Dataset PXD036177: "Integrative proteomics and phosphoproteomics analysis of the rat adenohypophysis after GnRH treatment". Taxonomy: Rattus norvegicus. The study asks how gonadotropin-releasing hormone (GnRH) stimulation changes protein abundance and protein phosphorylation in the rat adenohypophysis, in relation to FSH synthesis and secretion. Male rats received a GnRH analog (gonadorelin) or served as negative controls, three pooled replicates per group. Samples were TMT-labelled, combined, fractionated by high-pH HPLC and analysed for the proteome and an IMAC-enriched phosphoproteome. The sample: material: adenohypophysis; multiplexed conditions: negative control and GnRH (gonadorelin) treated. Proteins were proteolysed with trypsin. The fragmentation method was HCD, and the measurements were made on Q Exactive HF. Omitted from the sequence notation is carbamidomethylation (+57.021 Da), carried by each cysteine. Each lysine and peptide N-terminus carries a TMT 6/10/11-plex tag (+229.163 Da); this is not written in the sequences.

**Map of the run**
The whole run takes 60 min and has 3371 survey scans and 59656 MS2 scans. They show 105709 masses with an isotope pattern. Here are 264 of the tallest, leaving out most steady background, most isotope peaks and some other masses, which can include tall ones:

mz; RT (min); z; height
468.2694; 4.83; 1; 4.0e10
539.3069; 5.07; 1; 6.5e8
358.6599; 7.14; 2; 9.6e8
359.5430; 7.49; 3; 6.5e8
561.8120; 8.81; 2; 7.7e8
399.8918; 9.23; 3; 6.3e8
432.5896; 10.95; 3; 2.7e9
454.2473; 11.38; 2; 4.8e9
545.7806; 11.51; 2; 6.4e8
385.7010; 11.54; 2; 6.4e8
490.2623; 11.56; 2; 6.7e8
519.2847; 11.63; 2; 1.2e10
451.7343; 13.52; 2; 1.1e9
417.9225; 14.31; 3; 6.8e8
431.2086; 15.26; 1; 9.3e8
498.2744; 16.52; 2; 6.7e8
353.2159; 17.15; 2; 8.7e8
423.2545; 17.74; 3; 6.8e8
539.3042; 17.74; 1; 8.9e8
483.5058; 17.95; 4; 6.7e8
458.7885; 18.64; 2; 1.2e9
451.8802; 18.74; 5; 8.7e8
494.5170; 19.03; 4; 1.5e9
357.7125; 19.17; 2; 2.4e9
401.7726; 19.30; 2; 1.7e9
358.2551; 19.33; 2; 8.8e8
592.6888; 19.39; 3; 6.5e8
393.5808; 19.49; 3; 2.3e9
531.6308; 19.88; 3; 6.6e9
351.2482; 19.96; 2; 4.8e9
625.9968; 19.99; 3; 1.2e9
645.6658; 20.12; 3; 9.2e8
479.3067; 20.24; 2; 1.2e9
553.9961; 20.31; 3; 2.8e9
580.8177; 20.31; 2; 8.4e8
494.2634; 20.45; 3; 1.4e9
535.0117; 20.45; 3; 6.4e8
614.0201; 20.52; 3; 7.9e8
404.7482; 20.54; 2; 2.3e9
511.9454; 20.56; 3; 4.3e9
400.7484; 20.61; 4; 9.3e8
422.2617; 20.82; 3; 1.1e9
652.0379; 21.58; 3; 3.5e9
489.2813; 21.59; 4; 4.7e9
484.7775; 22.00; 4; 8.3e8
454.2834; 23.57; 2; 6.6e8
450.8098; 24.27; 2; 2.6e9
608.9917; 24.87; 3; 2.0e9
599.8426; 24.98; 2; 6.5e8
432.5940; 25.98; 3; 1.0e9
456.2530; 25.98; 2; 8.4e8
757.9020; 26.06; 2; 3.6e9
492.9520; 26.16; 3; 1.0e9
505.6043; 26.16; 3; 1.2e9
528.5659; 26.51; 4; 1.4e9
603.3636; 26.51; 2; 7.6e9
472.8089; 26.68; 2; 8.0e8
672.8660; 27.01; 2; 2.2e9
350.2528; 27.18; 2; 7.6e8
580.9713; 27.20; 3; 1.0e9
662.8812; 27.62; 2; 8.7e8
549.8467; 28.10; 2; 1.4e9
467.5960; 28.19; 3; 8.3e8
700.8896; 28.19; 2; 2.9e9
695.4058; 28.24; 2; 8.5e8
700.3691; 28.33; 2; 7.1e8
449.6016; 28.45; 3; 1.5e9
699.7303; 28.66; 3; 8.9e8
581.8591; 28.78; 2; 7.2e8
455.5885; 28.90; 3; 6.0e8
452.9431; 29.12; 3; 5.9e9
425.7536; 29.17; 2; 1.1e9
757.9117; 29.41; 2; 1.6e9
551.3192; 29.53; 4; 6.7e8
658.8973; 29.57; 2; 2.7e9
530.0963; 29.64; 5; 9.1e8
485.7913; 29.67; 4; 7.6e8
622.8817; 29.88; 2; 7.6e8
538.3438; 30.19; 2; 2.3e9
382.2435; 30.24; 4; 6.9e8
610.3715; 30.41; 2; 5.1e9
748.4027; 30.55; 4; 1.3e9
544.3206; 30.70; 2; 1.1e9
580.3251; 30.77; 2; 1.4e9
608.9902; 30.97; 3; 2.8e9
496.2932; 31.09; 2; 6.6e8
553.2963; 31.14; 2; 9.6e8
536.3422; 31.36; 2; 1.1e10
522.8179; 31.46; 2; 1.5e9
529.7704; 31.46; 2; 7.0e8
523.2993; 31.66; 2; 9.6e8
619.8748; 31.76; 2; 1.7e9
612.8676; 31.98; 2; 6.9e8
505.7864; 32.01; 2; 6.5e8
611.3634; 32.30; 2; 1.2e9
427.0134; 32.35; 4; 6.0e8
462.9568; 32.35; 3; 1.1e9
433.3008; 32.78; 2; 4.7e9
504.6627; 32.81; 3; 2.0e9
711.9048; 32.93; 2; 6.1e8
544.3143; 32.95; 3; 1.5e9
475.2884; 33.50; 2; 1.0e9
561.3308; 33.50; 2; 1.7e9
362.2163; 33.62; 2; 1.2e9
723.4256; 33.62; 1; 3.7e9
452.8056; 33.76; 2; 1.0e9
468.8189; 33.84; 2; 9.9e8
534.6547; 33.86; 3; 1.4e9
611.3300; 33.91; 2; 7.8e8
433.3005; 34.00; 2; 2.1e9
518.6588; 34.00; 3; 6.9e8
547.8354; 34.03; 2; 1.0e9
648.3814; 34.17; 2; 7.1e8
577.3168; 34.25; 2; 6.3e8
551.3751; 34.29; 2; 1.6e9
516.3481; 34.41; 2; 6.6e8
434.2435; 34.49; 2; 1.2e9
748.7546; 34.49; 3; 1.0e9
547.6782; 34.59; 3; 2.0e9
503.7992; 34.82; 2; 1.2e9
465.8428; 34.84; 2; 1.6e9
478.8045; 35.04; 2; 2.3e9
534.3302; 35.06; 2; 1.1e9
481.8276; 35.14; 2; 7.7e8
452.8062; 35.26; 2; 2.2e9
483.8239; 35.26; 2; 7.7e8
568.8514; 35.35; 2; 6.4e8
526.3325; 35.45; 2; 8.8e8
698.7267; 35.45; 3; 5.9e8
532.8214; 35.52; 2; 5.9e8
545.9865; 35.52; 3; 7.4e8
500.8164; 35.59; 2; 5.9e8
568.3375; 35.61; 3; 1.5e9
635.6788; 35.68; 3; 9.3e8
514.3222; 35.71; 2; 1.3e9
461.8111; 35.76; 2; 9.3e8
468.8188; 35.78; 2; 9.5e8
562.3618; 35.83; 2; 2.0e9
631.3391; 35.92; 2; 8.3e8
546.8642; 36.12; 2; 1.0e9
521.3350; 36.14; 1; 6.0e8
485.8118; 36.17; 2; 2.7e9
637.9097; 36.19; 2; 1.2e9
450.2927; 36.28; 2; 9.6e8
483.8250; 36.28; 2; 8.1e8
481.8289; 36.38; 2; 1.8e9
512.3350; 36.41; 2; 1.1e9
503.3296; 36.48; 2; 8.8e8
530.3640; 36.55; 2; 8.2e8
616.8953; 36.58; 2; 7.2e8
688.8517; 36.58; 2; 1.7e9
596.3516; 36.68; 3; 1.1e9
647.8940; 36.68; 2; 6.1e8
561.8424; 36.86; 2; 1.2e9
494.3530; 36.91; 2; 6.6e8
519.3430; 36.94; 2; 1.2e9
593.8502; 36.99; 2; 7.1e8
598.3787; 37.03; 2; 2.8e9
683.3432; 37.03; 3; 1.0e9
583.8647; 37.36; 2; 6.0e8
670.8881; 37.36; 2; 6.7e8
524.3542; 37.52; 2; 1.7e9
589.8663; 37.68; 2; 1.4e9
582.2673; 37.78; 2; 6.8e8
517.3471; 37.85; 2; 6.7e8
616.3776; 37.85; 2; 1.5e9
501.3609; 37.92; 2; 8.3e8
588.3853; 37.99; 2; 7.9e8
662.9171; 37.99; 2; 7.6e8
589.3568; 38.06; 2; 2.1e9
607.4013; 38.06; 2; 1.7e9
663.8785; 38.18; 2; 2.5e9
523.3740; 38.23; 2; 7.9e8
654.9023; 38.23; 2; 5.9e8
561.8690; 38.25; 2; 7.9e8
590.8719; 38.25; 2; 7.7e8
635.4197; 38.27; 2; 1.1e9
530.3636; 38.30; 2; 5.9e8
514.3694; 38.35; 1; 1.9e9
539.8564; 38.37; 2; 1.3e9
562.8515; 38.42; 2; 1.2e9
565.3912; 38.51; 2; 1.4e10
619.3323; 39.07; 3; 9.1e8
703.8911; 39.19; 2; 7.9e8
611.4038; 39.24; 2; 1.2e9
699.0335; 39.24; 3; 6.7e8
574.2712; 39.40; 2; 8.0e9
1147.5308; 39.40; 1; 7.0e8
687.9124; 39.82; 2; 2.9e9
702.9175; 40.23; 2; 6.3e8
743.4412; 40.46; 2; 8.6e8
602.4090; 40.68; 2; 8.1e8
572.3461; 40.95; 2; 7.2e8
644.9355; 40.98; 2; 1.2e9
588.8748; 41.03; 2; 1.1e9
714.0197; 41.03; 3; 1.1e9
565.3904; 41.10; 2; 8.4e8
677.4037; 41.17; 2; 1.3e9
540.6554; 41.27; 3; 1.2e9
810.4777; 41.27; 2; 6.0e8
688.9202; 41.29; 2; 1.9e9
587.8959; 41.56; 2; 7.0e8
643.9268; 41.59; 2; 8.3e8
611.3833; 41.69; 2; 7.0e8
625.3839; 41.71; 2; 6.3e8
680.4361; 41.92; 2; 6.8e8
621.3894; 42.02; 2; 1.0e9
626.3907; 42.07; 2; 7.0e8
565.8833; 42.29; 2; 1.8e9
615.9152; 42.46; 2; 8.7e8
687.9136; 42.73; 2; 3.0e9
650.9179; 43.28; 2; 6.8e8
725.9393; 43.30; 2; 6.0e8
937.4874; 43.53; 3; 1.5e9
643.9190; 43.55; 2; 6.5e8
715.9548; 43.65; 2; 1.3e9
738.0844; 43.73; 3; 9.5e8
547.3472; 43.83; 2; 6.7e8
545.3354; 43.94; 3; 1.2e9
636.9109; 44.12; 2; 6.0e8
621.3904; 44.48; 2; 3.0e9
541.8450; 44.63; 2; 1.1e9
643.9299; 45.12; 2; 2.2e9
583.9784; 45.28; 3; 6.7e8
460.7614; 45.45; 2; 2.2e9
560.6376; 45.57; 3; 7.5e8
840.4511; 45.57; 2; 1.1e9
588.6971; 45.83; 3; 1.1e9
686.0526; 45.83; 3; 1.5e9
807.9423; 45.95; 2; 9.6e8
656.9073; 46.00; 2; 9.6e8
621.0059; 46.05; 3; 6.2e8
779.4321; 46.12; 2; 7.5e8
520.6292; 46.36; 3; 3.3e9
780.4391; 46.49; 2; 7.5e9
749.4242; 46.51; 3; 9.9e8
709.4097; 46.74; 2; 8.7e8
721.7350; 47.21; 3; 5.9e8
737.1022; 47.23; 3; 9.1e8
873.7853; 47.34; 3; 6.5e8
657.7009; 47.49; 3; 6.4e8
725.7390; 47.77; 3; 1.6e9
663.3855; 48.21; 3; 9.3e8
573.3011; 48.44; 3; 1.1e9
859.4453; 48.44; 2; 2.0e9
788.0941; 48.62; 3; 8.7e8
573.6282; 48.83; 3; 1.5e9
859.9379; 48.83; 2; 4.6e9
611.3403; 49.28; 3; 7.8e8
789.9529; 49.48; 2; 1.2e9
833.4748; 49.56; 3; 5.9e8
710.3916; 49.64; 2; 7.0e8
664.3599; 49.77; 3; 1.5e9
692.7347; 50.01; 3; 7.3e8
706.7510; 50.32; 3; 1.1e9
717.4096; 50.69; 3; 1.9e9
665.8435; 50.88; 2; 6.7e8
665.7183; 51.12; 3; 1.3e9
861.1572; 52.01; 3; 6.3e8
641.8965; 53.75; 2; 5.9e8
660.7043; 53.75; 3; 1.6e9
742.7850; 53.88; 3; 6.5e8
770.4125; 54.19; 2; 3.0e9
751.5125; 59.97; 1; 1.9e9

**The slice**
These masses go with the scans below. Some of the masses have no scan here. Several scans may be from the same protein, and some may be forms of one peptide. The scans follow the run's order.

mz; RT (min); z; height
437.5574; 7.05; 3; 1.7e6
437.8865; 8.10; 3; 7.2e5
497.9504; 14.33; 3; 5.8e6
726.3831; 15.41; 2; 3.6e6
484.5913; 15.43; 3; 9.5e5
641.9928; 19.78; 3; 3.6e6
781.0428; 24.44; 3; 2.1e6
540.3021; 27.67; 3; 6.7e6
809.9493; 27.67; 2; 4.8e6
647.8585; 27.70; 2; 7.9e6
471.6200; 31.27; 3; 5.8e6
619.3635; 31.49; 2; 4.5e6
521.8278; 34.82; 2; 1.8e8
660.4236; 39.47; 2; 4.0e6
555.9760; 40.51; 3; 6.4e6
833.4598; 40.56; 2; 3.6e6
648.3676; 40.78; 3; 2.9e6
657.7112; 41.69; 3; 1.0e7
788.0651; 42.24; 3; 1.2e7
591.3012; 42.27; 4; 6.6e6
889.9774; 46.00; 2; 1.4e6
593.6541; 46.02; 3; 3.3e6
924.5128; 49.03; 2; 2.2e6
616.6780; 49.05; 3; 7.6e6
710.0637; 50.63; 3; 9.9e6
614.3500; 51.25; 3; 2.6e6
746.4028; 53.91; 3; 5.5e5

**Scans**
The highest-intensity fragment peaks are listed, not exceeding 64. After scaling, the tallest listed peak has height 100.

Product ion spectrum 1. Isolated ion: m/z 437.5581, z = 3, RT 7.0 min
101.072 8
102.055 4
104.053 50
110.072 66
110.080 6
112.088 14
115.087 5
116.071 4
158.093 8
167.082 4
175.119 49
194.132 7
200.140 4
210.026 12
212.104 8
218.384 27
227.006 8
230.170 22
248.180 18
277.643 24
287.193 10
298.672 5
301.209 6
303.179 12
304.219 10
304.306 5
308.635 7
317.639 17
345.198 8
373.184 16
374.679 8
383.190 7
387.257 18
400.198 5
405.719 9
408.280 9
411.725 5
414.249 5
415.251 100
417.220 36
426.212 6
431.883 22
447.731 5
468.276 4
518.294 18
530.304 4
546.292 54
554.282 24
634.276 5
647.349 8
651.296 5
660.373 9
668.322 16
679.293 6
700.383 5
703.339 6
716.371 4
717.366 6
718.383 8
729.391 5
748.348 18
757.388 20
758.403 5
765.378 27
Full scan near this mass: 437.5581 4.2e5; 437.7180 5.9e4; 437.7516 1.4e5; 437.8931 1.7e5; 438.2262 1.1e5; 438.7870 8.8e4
Peak assignments: 175.119 y1 +R, 303.179 y2 +Q, 417.220 y3 +N, 554.282 y4 +H, 277.643 y4²⁺, 668.322 y5 +N, 765.378 y6 +P, 383.190 y6²⁺, 287.193 b1 +G, 415.251 b2 +Q, 546.292 b3 +M, 757.388 b5 +PN, 447.731 b6²⁺ +H, 158.093 y1-NH3, 400.198 y3-NH3, 651.296 y5-NH3, 748.348 y6-NH3, 374.679 y6-NH3²⁺, 387.257 a2, 518.294 a3, 729.391 a5, 431.883 precursor-NH3³⁺, 212.104 internal PN, 101.072 Imm-Q, 104.053 Imm-M, 110.072 Imm-H, 112.088 Imm-R-NH3, 230.170 cleaved tag
Potential peptides:
  GQMPNHNQR | 0.99
From: Sphingomyelin phosphodiesterase 3 (Smpd3, D4A8L3)

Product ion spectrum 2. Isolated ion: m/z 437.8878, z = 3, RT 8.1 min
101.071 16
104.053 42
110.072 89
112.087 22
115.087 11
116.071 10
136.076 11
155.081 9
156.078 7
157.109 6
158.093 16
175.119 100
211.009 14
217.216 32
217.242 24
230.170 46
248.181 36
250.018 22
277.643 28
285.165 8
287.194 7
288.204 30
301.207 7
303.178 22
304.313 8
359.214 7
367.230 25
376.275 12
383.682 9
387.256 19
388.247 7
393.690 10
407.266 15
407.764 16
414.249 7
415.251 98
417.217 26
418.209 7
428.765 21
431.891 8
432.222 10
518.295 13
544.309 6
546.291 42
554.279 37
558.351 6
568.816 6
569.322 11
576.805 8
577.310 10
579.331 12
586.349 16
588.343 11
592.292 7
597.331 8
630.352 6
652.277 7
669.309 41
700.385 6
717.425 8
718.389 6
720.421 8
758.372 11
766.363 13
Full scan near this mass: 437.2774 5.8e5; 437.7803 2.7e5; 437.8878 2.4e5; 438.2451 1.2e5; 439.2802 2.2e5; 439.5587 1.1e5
Against scan 1, this peptide measures about 0.99 Da heavier. Recurring here: that scan's b1, b2, b3, y1, y2, y3, y4 and y4²⁺. Moved by the same mass, divided by the ion's charge: scan 1's b5 to 758.372, y5 to 669.309, y6 to 766.363, y6²⁺ to 383.682.
Peak assignments: 175.119 y1 +R, 303.178 y2 +Q, 417.217 y3 +N, 554.279 y4 +H, 277.643 y4²⁺, 669.309 y5 +N[+0.9840], 766.363 y6 +P, 383.682 y6²⁺, 287.194 b1 +G, 415.251 b2 +Q, 546.291 b3 +M, 758.372 b5 +PN[+0.9840], 157.109 y1-H2O, 158.093 y1-NH3, 285.165 y2-H2O, 652.277 y5-NH3, 387.256 a2, 518.295 a3, 101.071 Imm-Q, 104.053 Imm-M, 110.072 Imm-H, 112.087 Imm-R-NH3, 230.170 cleaved tag
Potential peptides:
  GQMPN[+0.9840]HNQR | 0.99
From: Sphingomyelin phosphodiesterase 3 (Smpd3, D4A8L3)

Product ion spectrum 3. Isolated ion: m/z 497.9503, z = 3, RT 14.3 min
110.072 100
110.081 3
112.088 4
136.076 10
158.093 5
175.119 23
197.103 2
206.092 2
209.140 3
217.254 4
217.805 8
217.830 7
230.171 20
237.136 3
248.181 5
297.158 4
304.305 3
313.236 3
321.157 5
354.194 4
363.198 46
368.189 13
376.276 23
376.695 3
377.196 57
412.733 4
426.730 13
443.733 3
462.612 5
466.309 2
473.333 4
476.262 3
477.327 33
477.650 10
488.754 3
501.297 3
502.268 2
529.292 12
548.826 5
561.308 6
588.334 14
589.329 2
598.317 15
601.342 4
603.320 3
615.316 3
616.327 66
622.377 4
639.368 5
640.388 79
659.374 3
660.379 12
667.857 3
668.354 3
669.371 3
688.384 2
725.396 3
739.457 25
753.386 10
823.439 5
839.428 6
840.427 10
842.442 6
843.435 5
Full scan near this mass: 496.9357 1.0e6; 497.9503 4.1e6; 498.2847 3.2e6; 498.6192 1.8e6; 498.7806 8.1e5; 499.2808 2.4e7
Peak assignments: 376.276 y1 +K, 477.327 y2 +T, 640.388 y3 +Y, 739.457 y4 +V, 529.292 b5, 616.327 b6 +S, 753.386 b7 +H, 377.196 b7²⁺, 426.730 b8²⁺ +V, 622.377 y3-H2O, 598.317 b6-H2O, 368.189 b7-H2O²⁺, 501.297 a5, 588.334 a6, 725.396 a7, 209.140 internal HV-CO, 237.136 internal HV, 110.072 Imm-H, 136.076 Imm-Y, 230.171 cleaved tag
Potential peptides:
  GGAGGSHVYTK | 0.99
From: Alpha-2-macroglobulin (A2m, P06238)

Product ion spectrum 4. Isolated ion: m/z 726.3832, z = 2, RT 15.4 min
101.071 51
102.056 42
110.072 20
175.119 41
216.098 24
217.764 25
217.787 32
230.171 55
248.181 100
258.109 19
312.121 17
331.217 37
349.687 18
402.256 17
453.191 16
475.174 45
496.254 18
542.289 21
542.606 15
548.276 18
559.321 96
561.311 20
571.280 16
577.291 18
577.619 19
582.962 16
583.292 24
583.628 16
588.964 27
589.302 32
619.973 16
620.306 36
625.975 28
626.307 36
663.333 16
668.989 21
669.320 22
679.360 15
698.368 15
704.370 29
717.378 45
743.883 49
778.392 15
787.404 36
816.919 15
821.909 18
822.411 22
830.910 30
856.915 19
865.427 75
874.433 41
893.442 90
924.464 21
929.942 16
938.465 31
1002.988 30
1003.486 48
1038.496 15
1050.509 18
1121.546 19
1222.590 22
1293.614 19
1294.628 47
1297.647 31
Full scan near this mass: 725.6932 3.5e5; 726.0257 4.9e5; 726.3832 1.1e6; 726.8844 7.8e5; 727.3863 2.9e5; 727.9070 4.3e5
Peak assignments: 175.119 y1 +R, 559.321 y5, 1050.509 y10, 1121.546 y11 +A, 331.217 b1 +T, 402.256 b2 +A, 893.442 b7, 542.289 y5-NH3, 717.378 precursor-H2O²⁺, 102.056 Imm-E, 230.171 cleaved tag
Potential peptides:
  TASSSTEPSISR | 0.90
From: Oxysterol-binding protein (Osbpl6, A6HMH4)

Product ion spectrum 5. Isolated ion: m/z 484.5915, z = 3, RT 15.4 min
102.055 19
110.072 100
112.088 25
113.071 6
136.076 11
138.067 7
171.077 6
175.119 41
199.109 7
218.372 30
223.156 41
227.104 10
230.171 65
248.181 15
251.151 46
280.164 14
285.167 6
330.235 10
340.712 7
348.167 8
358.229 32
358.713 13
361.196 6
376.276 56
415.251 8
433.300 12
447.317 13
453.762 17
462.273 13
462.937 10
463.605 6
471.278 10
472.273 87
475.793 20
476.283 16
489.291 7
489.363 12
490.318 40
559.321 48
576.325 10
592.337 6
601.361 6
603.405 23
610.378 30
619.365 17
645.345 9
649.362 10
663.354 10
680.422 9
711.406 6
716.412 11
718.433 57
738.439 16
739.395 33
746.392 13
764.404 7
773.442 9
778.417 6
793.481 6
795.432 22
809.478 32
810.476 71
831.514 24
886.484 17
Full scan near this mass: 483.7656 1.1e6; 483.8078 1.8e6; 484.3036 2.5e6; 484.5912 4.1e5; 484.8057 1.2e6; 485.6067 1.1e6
Peak assignments: 175.119 y1 +R, 462.273 y4 +SIS, 559.321 y5 +P, 280.164 y5²⁺, 489.291 b3 +TAS, 576.325 b4 +S, 663.354 b5 +S, 764.404 b6 +T, 471.278 b3-H2O, 645.345 b5-H2O, 746.392 b6-H2O, 102.055 Imm-E, 112.088 Imm-R-NH3, 230.171 cleaved tag
Potential peptides:
  TASSSTEPSISR | 0.90
From: Oxysterol-binding protein (Osbpl6, A6HMH4)

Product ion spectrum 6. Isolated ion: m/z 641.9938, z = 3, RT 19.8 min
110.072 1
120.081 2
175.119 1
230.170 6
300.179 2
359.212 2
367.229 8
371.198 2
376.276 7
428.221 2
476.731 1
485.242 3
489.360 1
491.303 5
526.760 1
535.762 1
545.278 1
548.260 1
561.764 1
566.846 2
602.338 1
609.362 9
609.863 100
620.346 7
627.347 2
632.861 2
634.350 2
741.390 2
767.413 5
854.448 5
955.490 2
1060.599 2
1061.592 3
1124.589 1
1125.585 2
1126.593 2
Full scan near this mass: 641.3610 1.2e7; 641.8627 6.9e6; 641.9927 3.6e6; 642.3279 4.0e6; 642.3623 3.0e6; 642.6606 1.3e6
Peak assignments: 376.276 y1 +K, 491.303 y2 +D, 620.346 y3 +E, 767.413 y4 +F, 854.448 y5 +S, 955.490 y6 +T, 367.229 b1 +H, 627.347 b3 +PY, 741.390 b4 +N, 371.198 b4²⁺, 428.221 b5²⁺ +N, 485.242 b6²⁺ +N, 535.762 b7²⁺ +T, 602.338 y3-H2O, 476.731 b6-NH3²⁺, 526.760 b7-H2O²⁺, 110.072 Imm-H, 120.081 Imm-F, 230.170 cleaved tag
Potential peptides:
  HPYNNNTSFEDK | 0.99
From: Zinc finger ZZ-type and EF-hand domain containing 1 (Zzef1, D3ZG78)

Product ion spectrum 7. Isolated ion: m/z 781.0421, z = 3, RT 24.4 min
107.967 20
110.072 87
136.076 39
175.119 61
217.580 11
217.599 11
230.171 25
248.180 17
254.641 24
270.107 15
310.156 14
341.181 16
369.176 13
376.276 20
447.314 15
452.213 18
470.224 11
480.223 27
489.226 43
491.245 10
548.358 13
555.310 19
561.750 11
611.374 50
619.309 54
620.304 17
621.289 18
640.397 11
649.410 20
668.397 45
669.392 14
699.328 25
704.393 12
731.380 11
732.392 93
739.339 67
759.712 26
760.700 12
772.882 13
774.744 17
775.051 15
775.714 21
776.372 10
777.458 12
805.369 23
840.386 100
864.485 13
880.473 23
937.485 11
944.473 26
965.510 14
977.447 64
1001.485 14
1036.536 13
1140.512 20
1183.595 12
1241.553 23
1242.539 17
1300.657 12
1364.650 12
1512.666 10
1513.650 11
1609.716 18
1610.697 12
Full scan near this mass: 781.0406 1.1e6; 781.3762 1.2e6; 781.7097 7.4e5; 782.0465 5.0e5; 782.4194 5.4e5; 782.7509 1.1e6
Peak assignments: 175.119 y1 +R, 739.339 y6, 840.386 y7 +T, 977.447 y8 +H, 489.226 y8²⁺, 1140.512 y9 +Y, 1241.553 y10 +T, 621.289 y10²⁺, 699.328 y12²⁺ +GV, 1512.666 y13 +N[+0.9840], 1609.716 y14 +P, 805.369 y14²⁺, 491.245 b2 +NM[+15.9949], 619.309 b3 +Q, 732.392 b4 +L, 944.473 b6 +PN[+0.9840], 1001.485 b7 +G, 480.223 y8-H2O²⁺, 561.750 y9-H2O²⁺, 555.310 b3-CH4SO, 668.397 b4-CH4SO, 880.473 b6-CH4SO, 1183.595 b9-H2O, 704.393 a4, 759.712 precursor-CH4SO³⁺, 270.107 internal PN[+0.9840]G, 369.176 internal PN[+0.9840]GV, 470.224 internal PN[+0.9840]GVT, 110.072 Imm-H, 136.076 Imm-Y, 230.171 cleaved tag
Potential peptides:
  NM[+15.9949]QLPN[+0.9840]GVTYHTGTYQDR | 0.99
From: Mediator of RNA polymerase II transcription subunit 30 (Med30, A6HRF0)

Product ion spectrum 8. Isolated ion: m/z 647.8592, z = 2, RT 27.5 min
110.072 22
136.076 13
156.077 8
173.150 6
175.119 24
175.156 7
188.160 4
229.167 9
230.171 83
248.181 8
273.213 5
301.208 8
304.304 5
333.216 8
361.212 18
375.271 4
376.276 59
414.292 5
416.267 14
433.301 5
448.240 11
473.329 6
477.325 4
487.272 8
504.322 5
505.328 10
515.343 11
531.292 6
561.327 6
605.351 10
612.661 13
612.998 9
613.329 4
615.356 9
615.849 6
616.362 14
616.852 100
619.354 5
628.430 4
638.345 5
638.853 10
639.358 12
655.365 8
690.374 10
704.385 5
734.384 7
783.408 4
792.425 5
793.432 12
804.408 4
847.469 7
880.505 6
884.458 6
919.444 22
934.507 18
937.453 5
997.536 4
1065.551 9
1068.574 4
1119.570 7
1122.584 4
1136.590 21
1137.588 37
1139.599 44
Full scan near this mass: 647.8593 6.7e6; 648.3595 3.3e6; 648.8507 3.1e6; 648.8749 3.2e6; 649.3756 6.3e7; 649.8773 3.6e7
Peak assignments: 376.276 y1 +K, 605.351 y3 +ND, 734.384 y4 +E, 847.469 y5 +L, 934.507 y6 +S, 361.212 b1 +M, 448.240 b2 +S, 561.327 b3 +L, 690.374 b4 +E, 804.408 b5 +N, 919.444 b6 +D, 333.216 a1, 638.853 precursor-H2O²⁺, 230.171 cleaved tag, 639.358 precursor-H2O²⁺+i
Potential peptides:
  MSLENDK | 0.99
From: ATP-dependent RNA helicase DHX29 (Dhx29, D3ZHW0)

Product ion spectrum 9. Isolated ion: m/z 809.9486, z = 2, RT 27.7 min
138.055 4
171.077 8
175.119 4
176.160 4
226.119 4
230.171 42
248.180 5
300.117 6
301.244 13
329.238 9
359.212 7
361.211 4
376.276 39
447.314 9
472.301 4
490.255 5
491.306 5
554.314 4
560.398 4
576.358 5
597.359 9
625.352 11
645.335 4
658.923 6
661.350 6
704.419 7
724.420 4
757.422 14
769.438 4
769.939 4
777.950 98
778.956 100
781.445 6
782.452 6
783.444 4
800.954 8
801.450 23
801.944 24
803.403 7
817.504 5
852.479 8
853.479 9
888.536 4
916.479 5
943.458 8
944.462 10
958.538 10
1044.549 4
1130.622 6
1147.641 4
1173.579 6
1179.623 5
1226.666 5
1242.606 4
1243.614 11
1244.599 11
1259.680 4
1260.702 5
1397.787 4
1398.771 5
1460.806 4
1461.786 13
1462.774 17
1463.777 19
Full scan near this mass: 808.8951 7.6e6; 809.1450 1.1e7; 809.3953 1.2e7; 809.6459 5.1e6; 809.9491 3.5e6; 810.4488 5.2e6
Peak assignments: 376.276 y1 +K, 491.306 y2 +D, 958.538 y6, 329.238 b1 +V, 661.350 b4 +M[+15.9949]AN, 1243.614 b9, 597.359 b4-CH4SO, 1179.623 b9-CH4SO, 301.244 a1, 777.950 precursor-CH4SO²⁺, 230.171 cleaved tag
Potential peptides:
  VM[+15.9949]ANPEQIDK | 0.90
From: X-ray repair cross-complementing protein 6 (G22p1, Q8VIB1)

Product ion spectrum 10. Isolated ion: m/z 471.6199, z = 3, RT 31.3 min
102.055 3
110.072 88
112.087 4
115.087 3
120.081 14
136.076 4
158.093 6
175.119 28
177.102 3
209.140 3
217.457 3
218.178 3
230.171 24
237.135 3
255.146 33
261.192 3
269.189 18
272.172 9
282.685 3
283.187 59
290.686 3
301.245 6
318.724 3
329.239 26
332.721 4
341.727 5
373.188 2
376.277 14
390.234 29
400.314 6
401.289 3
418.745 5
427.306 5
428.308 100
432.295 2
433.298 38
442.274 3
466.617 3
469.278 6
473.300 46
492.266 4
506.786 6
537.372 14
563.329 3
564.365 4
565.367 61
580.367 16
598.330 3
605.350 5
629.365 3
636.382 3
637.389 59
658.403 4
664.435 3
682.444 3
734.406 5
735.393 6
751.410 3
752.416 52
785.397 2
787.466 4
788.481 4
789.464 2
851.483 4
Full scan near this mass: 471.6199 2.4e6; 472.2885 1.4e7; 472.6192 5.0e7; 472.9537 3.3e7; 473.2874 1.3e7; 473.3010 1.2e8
Peak assignments: 175.119 y1 +R, 401.289 y3 +LL, 506.786 b7²⁺, 563.329 b8²⁺ +L, 158.093 y1-NH3, 102.055 Imm-E, 112.087 Imm-R-NH3, 230.171 cleaved tag
Potential peptides:
  LRPSAEELLR | 0.50
  something else | 0.50
From: mitogen-activated protein kinase kinase kinase (Map3k2, F1M9D0), if the peptide is right

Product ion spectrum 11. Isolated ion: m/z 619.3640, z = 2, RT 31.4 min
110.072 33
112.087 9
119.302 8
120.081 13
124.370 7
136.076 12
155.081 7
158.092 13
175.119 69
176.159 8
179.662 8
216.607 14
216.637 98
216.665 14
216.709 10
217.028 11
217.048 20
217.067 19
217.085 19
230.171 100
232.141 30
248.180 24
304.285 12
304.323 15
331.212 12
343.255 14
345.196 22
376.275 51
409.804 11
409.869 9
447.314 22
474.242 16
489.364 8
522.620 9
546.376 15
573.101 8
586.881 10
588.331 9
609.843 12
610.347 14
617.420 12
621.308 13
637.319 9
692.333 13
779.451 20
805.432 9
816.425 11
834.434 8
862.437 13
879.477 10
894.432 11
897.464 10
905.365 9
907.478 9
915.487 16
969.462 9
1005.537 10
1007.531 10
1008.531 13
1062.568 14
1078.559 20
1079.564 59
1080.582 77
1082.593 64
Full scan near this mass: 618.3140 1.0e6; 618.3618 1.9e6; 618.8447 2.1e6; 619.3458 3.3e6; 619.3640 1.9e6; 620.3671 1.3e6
Peak assignments: 376.275 y1 +K, 447.314 y2 +A, 546.376 y3 +V, 617.420 y4 +A, 345.196 b1 +D, 474.242 b2 +E, 621.308 b3 +F, 692.333 b4 +A, 862.437 b6 +VA, 610.347 precursor-H2O²⁺, 120.081 Imm-F, 230.171 cleaved tag
Potential peptides:
  DEFAVAK | 0.99
From: Alpha-2-macroglobulin (A2m, P06238)

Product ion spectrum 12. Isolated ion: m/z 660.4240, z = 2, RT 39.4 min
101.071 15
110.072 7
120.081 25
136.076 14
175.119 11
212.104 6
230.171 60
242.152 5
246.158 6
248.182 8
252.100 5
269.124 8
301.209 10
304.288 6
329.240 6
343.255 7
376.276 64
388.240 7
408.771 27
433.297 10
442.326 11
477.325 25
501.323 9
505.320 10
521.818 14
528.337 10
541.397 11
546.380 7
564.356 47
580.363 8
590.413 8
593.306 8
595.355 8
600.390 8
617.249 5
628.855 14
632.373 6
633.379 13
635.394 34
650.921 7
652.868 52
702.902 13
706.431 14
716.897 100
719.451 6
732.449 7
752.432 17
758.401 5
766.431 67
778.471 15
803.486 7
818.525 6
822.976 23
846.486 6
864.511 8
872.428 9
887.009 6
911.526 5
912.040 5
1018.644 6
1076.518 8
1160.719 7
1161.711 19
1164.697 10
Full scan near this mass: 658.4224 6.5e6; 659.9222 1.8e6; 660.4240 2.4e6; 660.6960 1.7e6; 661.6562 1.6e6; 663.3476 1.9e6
Peak assignments: 376.276 y1 +K, 590.413 y3 +TL, 719.451 y4 +E, 818.525 y5 +V, 1018.644 y7 +SI, 301.209 b1 +A, 388.240 b2 +S, 501.323 b3 +I, 600.390 b4 +V, 650.921 precursor-H2O²⁺, 230.171 cleaved tag
Potential peptides:
  ASIVETLK as its M+1 isotope | 0.70
  something else | 0.30
From: ATP-dependent RNA helicase DHX29 (Dhx29, D3ZHW0), if the peptide is right

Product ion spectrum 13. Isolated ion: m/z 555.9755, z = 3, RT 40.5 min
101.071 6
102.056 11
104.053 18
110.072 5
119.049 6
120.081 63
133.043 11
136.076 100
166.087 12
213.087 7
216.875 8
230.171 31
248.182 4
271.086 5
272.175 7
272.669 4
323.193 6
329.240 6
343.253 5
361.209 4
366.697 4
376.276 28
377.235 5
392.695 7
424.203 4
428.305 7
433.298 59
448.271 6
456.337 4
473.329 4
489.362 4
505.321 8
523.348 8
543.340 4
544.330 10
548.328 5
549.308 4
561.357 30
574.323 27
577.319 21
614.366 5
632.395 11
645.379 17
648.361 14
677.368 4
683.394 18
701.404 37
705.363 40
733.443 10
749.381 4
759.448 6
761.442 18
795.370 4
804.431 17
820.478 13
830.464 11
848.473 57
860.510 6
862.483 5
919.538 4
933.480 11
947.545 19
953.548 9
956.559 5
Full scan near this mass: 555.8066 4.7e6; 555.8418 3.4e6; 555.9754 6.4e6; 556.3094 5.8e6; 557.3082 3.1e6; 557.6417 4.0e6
Peak assignments: 376.276 y1 +K, 433.298 y2 +G, 561.357 y3 +Q, 632.395 y4 +A, 733.443 y5 +T, 862.483 y6 +E, 343.253 b1 +L, 574.323 b3 +AC, 705.363 b4 +M, 804.431 b5 +V, 933.480 b6 +E, 544.330 y3-NH3, 272.669 y3-NH3²⁺, 677.368 a4, 101.071 Imm-Q, 102.056 Imm-E, 104.053 Imm-M, 133.043 Imm-C(cam), 230.171 cleaved tag
Potential peptides:
  LACMVETAQGK | 0.99
From: ATP-dependent RNA helicase DHX29 (Dhx29, D3ZHW0)

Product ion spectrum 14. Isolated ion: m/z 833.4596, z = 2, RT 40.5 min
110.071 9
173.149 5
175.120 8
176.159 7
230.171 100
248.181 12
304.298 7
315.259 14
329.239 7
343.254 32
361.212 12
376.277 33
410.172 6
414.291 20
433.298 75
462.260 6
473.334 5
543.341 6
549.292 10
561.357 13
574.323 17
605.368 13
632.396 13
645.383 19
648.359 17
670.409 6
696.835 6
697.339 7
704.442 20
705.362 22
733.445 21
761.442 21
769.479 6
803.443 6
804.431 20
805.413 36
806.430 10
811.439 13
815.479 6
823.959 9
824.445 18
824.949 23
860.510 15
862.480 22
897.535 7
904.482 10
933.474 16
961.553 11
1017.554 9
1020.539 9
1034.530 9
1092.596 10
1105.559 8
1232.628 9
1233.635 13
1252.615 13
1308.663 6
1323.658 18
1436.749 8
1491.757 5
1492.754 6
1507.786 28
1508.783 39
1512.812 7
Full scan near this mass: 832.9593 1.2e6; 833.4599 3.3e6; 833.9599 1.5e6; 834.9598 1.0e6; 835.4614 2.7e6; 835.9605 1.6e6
The same neutral mass as scan 13, in a different charge state and at about the same time. Shared peaks include scan 13's b5, b6, y1, y2, y3, y4, y5 and y6.
Peak assignments: 376.277 y1 +K, 433.298 y2 +G, 561.357 y3 +Q, 632.396 y4 +A, 733.445 y5 +T, 862.480 y6 +E, 961.553 y7 +V, 1092.596 y8 +M, 1252.615 y9 +C, 1323.658 y10 +A, 343.254 b1 +L, 414.291 b2 +A, 574.323 b3 +C, 705.362 b4 +M, 804.431 b5 +V, 933.474 b6 +E, 1034.530 b7 +T, 1105.559 b8 +A, 315.259 a1, 824.445 precursor-H2O²⁺, 824.949 precursor-NH3²⁺, 230.171 cleaved tag
Potential peptides:
  LACMVETAQGK | 0.99
From: ATP-dependent RNA helicase DHX29 (Dhx29, D3ZHW0)

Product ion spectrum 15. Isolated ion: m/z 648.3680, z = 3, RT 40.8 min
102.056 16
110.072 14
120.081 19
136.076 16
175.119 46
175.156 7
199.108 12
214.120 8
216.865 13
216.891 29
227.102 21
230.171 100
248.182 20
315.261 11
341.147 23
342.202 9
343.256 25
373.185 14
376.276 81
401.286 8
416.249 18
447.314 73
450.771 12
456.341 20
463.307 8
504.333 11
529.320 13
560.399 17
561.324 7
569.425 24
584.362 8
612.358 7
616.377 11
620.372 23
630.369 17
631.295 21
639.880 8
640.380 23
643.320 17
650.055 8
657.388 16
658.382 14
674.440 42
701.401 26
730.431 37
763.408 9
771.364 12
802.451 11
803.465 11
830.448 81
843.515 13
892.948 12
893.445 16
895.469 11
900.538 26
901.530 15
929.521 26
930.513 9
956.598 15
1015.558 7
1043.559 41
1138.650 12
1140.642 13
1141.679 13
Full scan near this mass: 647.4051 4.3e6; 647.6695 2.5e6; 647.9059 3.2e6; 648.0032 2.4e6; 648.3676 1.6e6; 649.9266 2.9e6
Peak assignments: 376.276 y1 +K, 447.314 y2 +A, 560.399 y3 +L, 674.440 y4 +N, 900.538 y6 +PE, 450.771 y6²⁺, 529.320 b3 +GLE, 630.369 b4 +T, 701.401 b5 +A, 830.448 b6 +E, 929.521 b7 +V, 1043.559 b8 +N, 763.408 y12-H2O²⁺, 612.358 b4-H2O, 802.451 a6, 1015.558 a8, 341.147 internal NPE, 102.056 Imm-E, 230.171 cleaved tag
Potential peptides:
  GLETAEVNPENLAK | 0.99
From: Zinc finger ZZ-type and EF-hand domain containing 1 (Zzef1, D3ZG78)

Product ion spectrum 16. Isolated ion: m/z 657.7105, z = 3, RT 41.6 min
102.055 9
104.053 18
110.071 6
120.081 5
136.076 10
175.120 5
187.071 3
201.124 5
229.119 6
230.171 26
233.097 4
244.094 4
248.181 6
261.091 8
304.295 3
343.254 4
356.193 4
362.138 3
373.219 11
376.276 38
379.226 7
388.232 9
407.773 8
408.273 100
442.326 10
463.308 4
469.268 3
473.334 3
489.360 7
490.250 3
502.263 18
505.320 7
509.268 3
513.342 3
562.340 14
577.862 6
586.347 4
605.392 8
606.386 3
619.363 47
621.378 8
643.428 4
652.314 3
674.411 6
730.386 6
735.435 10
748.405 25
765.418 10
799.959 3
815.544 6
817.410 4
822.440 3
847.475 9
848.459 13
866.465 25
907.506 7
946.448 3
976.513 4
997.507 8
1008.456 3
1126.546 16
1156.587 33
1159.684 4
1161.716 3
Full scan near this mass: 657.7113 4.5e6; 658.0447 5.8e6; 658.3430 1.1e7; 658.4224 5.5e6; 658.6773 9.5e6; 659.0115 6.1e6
Peak assignments: 175.120 y1 +R, 373.219 y3 +PT, 502.263 y4 +E, 730.386 y6 +LD, 817.410 y7 +S, 946.448 y8 +E, 1156.587 y10 +PL, 815.544 b3 +KLD, 408.273 b3²⁺, 513.342 b5²⁺ +PL, 577.862 b6²⁺ +E, 621.378 b7²⁺ +S, 735.435 b9²⁺ +LD, 799.959 b10²⁺ +E, 356.193 y3-NH3, 102.055 Imm-E, 230.171 cleaved tag
Potential peptides:
  KLDPLESLDEPTR | 0.99
From: Zinc finger ZZ-type and EF-hand domain containing 1 (Zzef1, D3ZG78)
Another precursor seems to contribute: IVYCTMEVEGGEK (3+), giving 376.276 y1, 442.326 b2, 505.320 y2, 562.340 y3, 619.363 y4, 748.405 y5, 765.418 b4, 847.475 y6, 866.465 b5, 976.513 y7, 997.507 b6, 1126.546 b7

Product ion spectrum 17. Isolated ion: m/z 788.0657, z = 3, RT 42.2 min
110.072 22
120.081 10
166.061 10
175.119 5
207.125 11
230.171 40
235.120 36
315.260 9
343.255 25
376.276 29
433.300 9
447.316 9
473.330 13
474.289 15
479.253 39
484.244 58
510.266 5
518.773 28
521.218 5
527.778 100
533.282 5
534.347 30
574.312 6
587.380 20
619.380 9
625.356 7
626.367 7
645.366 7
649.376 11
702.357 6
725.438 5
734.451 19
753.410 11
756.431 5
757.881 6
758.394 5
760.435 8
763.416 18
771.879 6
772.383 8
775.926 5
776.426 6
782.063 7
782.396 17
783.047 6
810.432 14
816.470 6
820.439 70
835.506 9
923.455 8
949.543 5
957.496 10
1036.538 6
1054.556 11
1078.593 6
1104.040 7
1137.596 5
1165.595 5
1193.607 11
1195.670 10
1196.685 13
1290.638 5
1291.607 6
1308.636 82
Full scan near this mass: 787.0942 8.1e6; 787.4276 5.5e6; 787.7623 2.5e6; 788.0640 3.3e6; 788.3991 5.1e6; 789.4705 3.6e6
Peak assignments: 376.276 y1 +K, 447.316 y2 +A, 534.347 y3 +S, 649.376 y4 +D, 763.416 y5 +N, 820.439 y6 +G, 957.496 y7 +H, 479.253 y7²⁺, 1054.556 y8 +P, 527.778 y8²⁺, 343.255 b1 +I, 474.289 b2 +M, 587.380 b3 +L, 734.451 b4 +F, 835.506 b5 +T, 949.543 b6 +N, 1078.593 b7 +E, 1193.607 b8 +D, 1308.636 b9 +D, 771.879 b11²⁺ +PH, 1036.538 y8-H2O, 518.773 y8-H2O²⁺, 1290.638 b9-H2O, 1291.607 b9-NH3, 315.260 a1, 782.063 precursor-H2O³⁺, 782.396 precursor-NH3³⁺, 207.125 internal PH-CO, 235.120 internal PH, 110.072 Imm-H, 120.081 Imm-F, 230.171 cleaved tag, 772.383 b11²⁺+i
Potential peptides:
  IMLFTNEDDPHGNDSAK | 0.99
From: X-ray repair cross-complementing protein 6 (G22p1, Q8VIB1)

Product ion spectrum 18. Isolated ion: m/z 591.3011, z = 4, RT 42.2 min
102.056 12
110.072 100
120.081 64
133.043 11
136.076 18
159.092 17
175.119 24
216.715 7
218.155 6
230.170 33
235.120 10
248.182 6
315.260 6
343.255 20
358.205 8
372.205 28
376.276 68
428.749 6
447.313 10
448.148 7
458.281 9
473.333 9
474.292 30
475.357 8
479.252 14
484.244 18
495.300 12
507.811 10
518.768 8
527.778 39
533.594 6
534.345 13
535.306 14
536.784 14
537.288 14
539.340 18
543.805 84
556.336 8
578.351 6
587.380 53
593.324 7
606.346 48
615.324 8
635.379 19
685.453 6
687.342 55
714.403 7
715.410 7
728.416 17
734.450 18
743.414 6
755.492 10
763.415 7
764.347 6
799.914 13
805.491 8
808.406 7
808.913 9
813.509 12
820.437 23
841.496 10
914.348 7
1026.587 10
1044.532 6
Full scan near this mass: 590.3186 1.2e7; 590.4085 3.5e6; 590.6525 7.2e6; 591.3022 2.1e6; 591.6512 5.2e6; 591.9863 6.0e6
Same neutral mass as scan 17, at another charge and at about the same time. Recurring here: that scan's b4, y1, y2, y3, y5, y6, y7²⁺ and y8²⁺.
Peak assignments: 376.276 y1 +K, 447.313 y2 +A, 534.345 y3 +S, 763.415 y5 +ND, 820.437 y6 +G, 479.252 y7²⁺ +H, 527.778 y8²⁺ +P, 764.347 y12²⁺, 343.255 b1 +I, 474.292 b2 +M, 587.380 b3 +L, 734.450 b4 +F, 518.768 y8-H2O²⁺, 315.260 a1, 235.120 internal PH, 102.056 Imm-E, 110.072 Imm-H, 120.081 Imm-F, 230.170 cleaved tag
Potential peptides:
  IMLFTNEDDPHGNDSAK | 0.99
From: X-ray repair cross-complementing protein 6 (G22p1, Q8VIB1)

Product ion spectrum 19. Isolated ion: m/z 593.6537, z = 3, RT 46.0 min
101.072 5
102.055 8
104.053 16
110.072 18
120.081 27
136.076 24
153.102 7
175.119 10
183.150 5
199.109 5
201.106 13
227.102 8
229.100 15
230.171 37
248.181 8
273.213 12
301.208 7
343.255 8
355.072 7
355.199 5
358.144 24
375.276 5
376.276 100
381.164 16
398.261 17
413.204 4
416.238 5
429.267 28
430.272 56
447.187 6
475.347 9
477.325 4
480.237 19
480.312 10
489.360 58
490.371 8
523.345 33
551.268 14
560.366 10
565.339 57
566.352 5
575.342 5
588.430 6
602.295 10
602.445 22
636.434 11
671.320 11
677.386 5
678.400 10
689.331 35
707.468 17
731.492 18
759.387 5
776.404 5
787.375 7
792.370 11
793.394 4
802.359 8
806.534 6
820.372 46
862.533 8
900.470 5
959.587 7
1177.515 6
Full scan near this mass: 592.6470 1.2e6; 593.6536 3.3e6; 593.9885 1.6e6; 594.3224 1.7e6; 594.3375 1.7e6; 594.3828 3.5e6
Peak assignments: 376.276 y1 +K, 489.360 y2 +L, 602.445 y3 +I, 731.492 y4 +E, 862.533 y5 +M, 959.587 y6 +P, 301.208 b1 +A, 416.238 b2 +D, 602.295 b4 +GE, 689.331 b5 +S, 820.372 b6 +M, 1177.515 b9 +PME, 671.320 b5-H2O, 802.359 b6-H2O, 273.213 a1, 358.144 internal PME, 102.055 Imm-E, 104.053 Imm-M, 230.171 cleaved tag
Potential peptides:
  ADGESMPMEILK | 0.99
From: Zinc finger ZZ-type and EF-hand domain containing 1 (Zzef1, D3ZG78)

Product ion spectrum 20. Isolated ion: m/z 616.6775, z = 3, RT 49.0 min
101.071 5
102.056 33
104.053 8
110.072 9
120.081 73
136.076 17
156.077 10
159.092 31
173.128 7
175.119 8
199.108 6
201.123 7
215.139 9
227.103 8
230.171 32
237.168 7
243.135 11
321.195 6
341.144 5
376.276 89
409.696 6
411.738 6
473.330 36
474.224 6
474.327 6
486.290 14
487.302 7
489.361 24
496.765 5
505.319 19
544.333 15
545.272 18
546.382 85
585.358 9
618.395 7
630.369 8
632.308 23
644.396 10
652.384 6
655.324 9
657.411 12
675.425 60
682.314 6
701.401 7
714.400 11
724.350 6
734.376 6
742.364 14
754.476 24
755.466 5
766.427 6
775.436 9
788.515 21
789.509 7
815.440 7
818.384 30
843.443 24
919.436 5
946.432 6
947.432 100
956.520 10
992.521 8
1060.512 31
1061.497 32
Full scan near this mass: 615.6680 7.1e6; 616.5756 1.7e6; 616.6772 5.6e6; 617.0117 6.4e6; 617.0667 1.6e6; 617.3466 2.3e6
Peak assignments: 376.276 y1 +K, 489.361 y2 +L, 546.382 y3 +G, 675.425 y4 +E, 788.515 y5 +I, 652.384 y9²⁺, 545.272 b3 +EAD, 632.308 b4 +S, 818.384 b5 +W, 947.432 b6 +E, 1060.512 b7 +I, 657.411 y4-H2O, 919.436 a6, 215.139 internal EI-CO, 243.135 internal EI, 102.056 Imm-E, 159.092 Imm-W, 230.171 cleaved tag
Potential peptides:
  EADSWEIIEGLK | 0.99
From: Oxysterol-binding protein (Osbpl6, A6HMH4)

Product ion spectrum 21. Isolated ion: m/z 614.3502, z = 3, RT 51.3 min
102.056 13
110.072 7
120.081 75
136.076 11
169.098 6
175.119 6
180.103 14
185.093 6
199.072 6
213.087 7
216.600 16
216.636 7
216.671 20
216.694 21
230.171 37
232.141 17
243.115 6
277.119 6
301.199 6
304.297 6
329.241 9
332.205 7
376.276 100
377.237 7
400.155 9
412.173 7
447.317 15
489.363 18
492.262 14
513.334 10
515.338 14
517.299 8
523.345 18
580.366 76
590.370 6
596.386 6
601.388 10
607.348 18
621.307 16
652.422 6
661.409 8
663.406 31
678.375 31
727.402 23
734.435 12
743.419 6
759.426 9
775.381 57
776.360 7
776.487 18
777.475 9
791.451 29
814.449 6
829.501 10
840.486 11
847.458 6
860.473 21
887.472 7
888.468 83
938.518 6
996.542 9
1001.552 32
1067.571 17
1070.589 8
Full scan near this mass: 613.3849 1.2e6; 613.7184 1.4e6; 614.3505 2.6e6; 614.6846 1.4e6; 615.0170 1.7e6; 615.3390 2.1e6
Peak assignments: 376.276 y1 +K, 523.345 y2 +F, 580.366 y3 +G, 727.402 y4 +M[+15.9949], 840.486 y5 +L, 377.237 b1 +F, 492.262 b2 +D, 621.307 b3 +E, 775.381 b5 +PG, 888.468 b6 +L, 1001.552 b7 +I, 663.406 y4-CH4SO, 776.487 y5-CH4SO, 860.473 a6, 102.056 Imm-E, 120.081 Imm-F, 230.171 cleaved tag
Potential peptides:
  FDEPGLILM[+15.9949]GFK | 0.99
From: X-ray repair cross-complementing protein 6 (G22p1, Q8VIB1)

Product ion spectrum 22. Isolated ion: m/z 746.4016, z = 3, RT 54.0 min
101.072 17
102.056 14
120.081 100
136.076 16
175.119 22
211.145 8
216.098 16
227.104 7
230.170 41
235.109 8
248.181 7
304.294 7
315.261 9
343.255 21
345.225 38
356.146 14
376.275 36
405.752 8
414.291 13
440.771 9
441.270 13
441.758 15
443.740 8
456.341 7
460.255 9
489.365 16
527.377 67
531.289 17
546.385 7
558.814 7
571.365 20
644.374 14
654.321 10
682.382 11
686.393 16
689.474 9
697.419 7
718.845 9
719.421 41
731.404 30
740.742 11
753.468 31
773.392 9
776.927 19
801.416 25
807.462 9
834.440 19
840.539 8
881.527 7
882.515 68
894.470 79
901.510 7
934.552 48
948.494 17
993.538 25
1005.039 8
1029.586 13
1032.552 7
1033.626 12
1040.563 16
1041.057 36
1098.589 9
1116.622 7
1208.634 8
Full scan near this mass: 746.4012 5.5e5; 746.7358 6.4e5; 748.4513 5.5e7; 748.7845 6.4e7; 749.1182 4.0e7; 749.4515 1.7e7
Peak assignments: 175.119 y1 +R, 345.225 y3 +GI, 460.255 y4 +D, 531.289 y5 +A, 644.374 y6 +L, 731.404 y7 +S, 894.470 y8 +Y, 993.538 y9 +V, 1208.634 y11 +SQ, 343.255 b1 +I, 414.291 b2 +A, 527.377 b3 +L, 753.468 b5 +PE, 882.515 b6 +E, 1029.586 b7 +F, 1116.622 b8 +S, 315.261 a1, 211.145 internal LP, 216.098 internal SQ, 227.104 internal PE, 235.109 internal FS, 356.146 internal PEE, 101.072 Imm-Q, 102.056 Imm-E, 120.081 Imm-F, 136.076 Imm-Y, 230.170 cleaved tag
Potential peptides:
  IALPEEFSQVYSLADGIR | 0.90
From: Zinc finger ZZ-type and EF-hand domain containing 1 (Zzef1, D3ZG78)

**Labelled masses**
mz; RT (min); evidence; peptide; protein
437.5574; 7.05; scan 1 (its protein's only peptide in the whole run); GQMPNHNQR; Smpd3 (rests on one peptide)
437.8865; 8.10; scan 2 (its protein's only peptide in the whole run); GQMPN[+0.9840]HNQR; Smpd3 (rests on one peptide)
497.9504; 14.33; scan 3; GGAGGSHVYTK; A2m
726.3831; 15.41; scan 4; TASSSTEPSISR; Osbpl6
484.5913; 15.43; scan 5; TASSSTEPSISR; Osbpl6
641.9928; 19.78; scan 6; HPYNNNTSFEDK; Zzef1
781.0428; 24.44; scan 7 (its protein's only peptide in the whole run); NM[+15.9949]QLPN[+0.9840]GVTYHTGTYQDR; Med30 (rests on one peptide)
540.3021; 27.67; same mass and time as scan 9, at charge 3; VM[+15.9949]ANPEQIDK; G22p1
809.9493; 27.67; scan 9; VM[+15.9949]ANPEQIDK; G22p1
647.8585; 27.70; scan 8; MSLENDK; Dhx29
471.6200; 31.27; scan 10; LRPSAEELLR (only a guess); Map3k2, if the peptide is right
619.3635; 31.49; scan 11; DEFAVAK; A2m
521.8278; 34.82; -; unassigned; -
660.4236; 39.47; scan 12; ASIVETLK as its M+1 isotope (uncertain); Dhx29, if the peptide is right
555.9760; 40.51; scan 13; LACMVETAQGK; Dhx29
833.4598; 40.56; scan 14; LACMVETAQGK; Dhx29
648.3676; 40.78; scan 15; GLETAEVNPENLAK; Zzef1
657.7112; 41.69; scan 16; KLDPLESLDEPTR; Zzef1
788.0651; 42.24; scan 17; IMLFTNEDDPHGNDSAK; G22p1
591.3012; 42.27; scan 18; IMLFTNEDDPHGNDSAK; G22p1
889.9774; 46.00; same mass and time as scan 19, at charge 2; ADGESMPMEILK; Zzef1
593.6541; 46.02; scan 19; ADGESMPMEILK; Zzef1
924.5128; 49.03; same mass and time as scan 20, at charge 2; EADSWEIIEGLK; Osbpl6
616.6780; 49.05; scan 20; EADSWEIIEGLK; Osbpl6
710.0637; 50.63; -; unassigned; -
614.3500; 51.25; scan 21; FDEPGLILM[+15.9949]GFK; G22p1
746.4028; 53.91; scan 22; IALPEEFSQVYSLADGIR; Zzef1

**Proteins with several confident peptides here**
- Scans 3 and 11: 2 peptides of Alpha-2-macroglobulin (A2m, P06238). These scans cover residues 1135-1145 and 1454-1460 of its 1472 residues.
- Scans 4, 5 and 20: 2 peptides of Oxysterol-binding protein (Osbpl6, A6HMH4). These scans cover residues 42-53 and 66-77 of its 984 residues.
- Scans 6, 15, 16, 19 and 22: 5 peptides of Zinc finger ZZ-type and EF-hand domain containing 1 (Zzef1, D3ZG78). These scans cover residues 841-852, 1365-1382, 1405-1418, 2456-2468 and 2710-2721 of its 2965 residues.
- Scans 8, 13 and 14: 2 peptides of ATP-dependent RNA helicase DHX29 (Dhx29, D3ZHW0). These scans cover residues 1240-1250 and 1346-1352 of its 1366 residues. Scan 12 may belong here too.
- Scans 9, 17, 18 and 21: 3 peptides of X-ray repair cross-complementing protein 6 (G22p1, Q8VIB1). These scans cover residues 164-180, 338-349 and 450-459 of its 609 residues.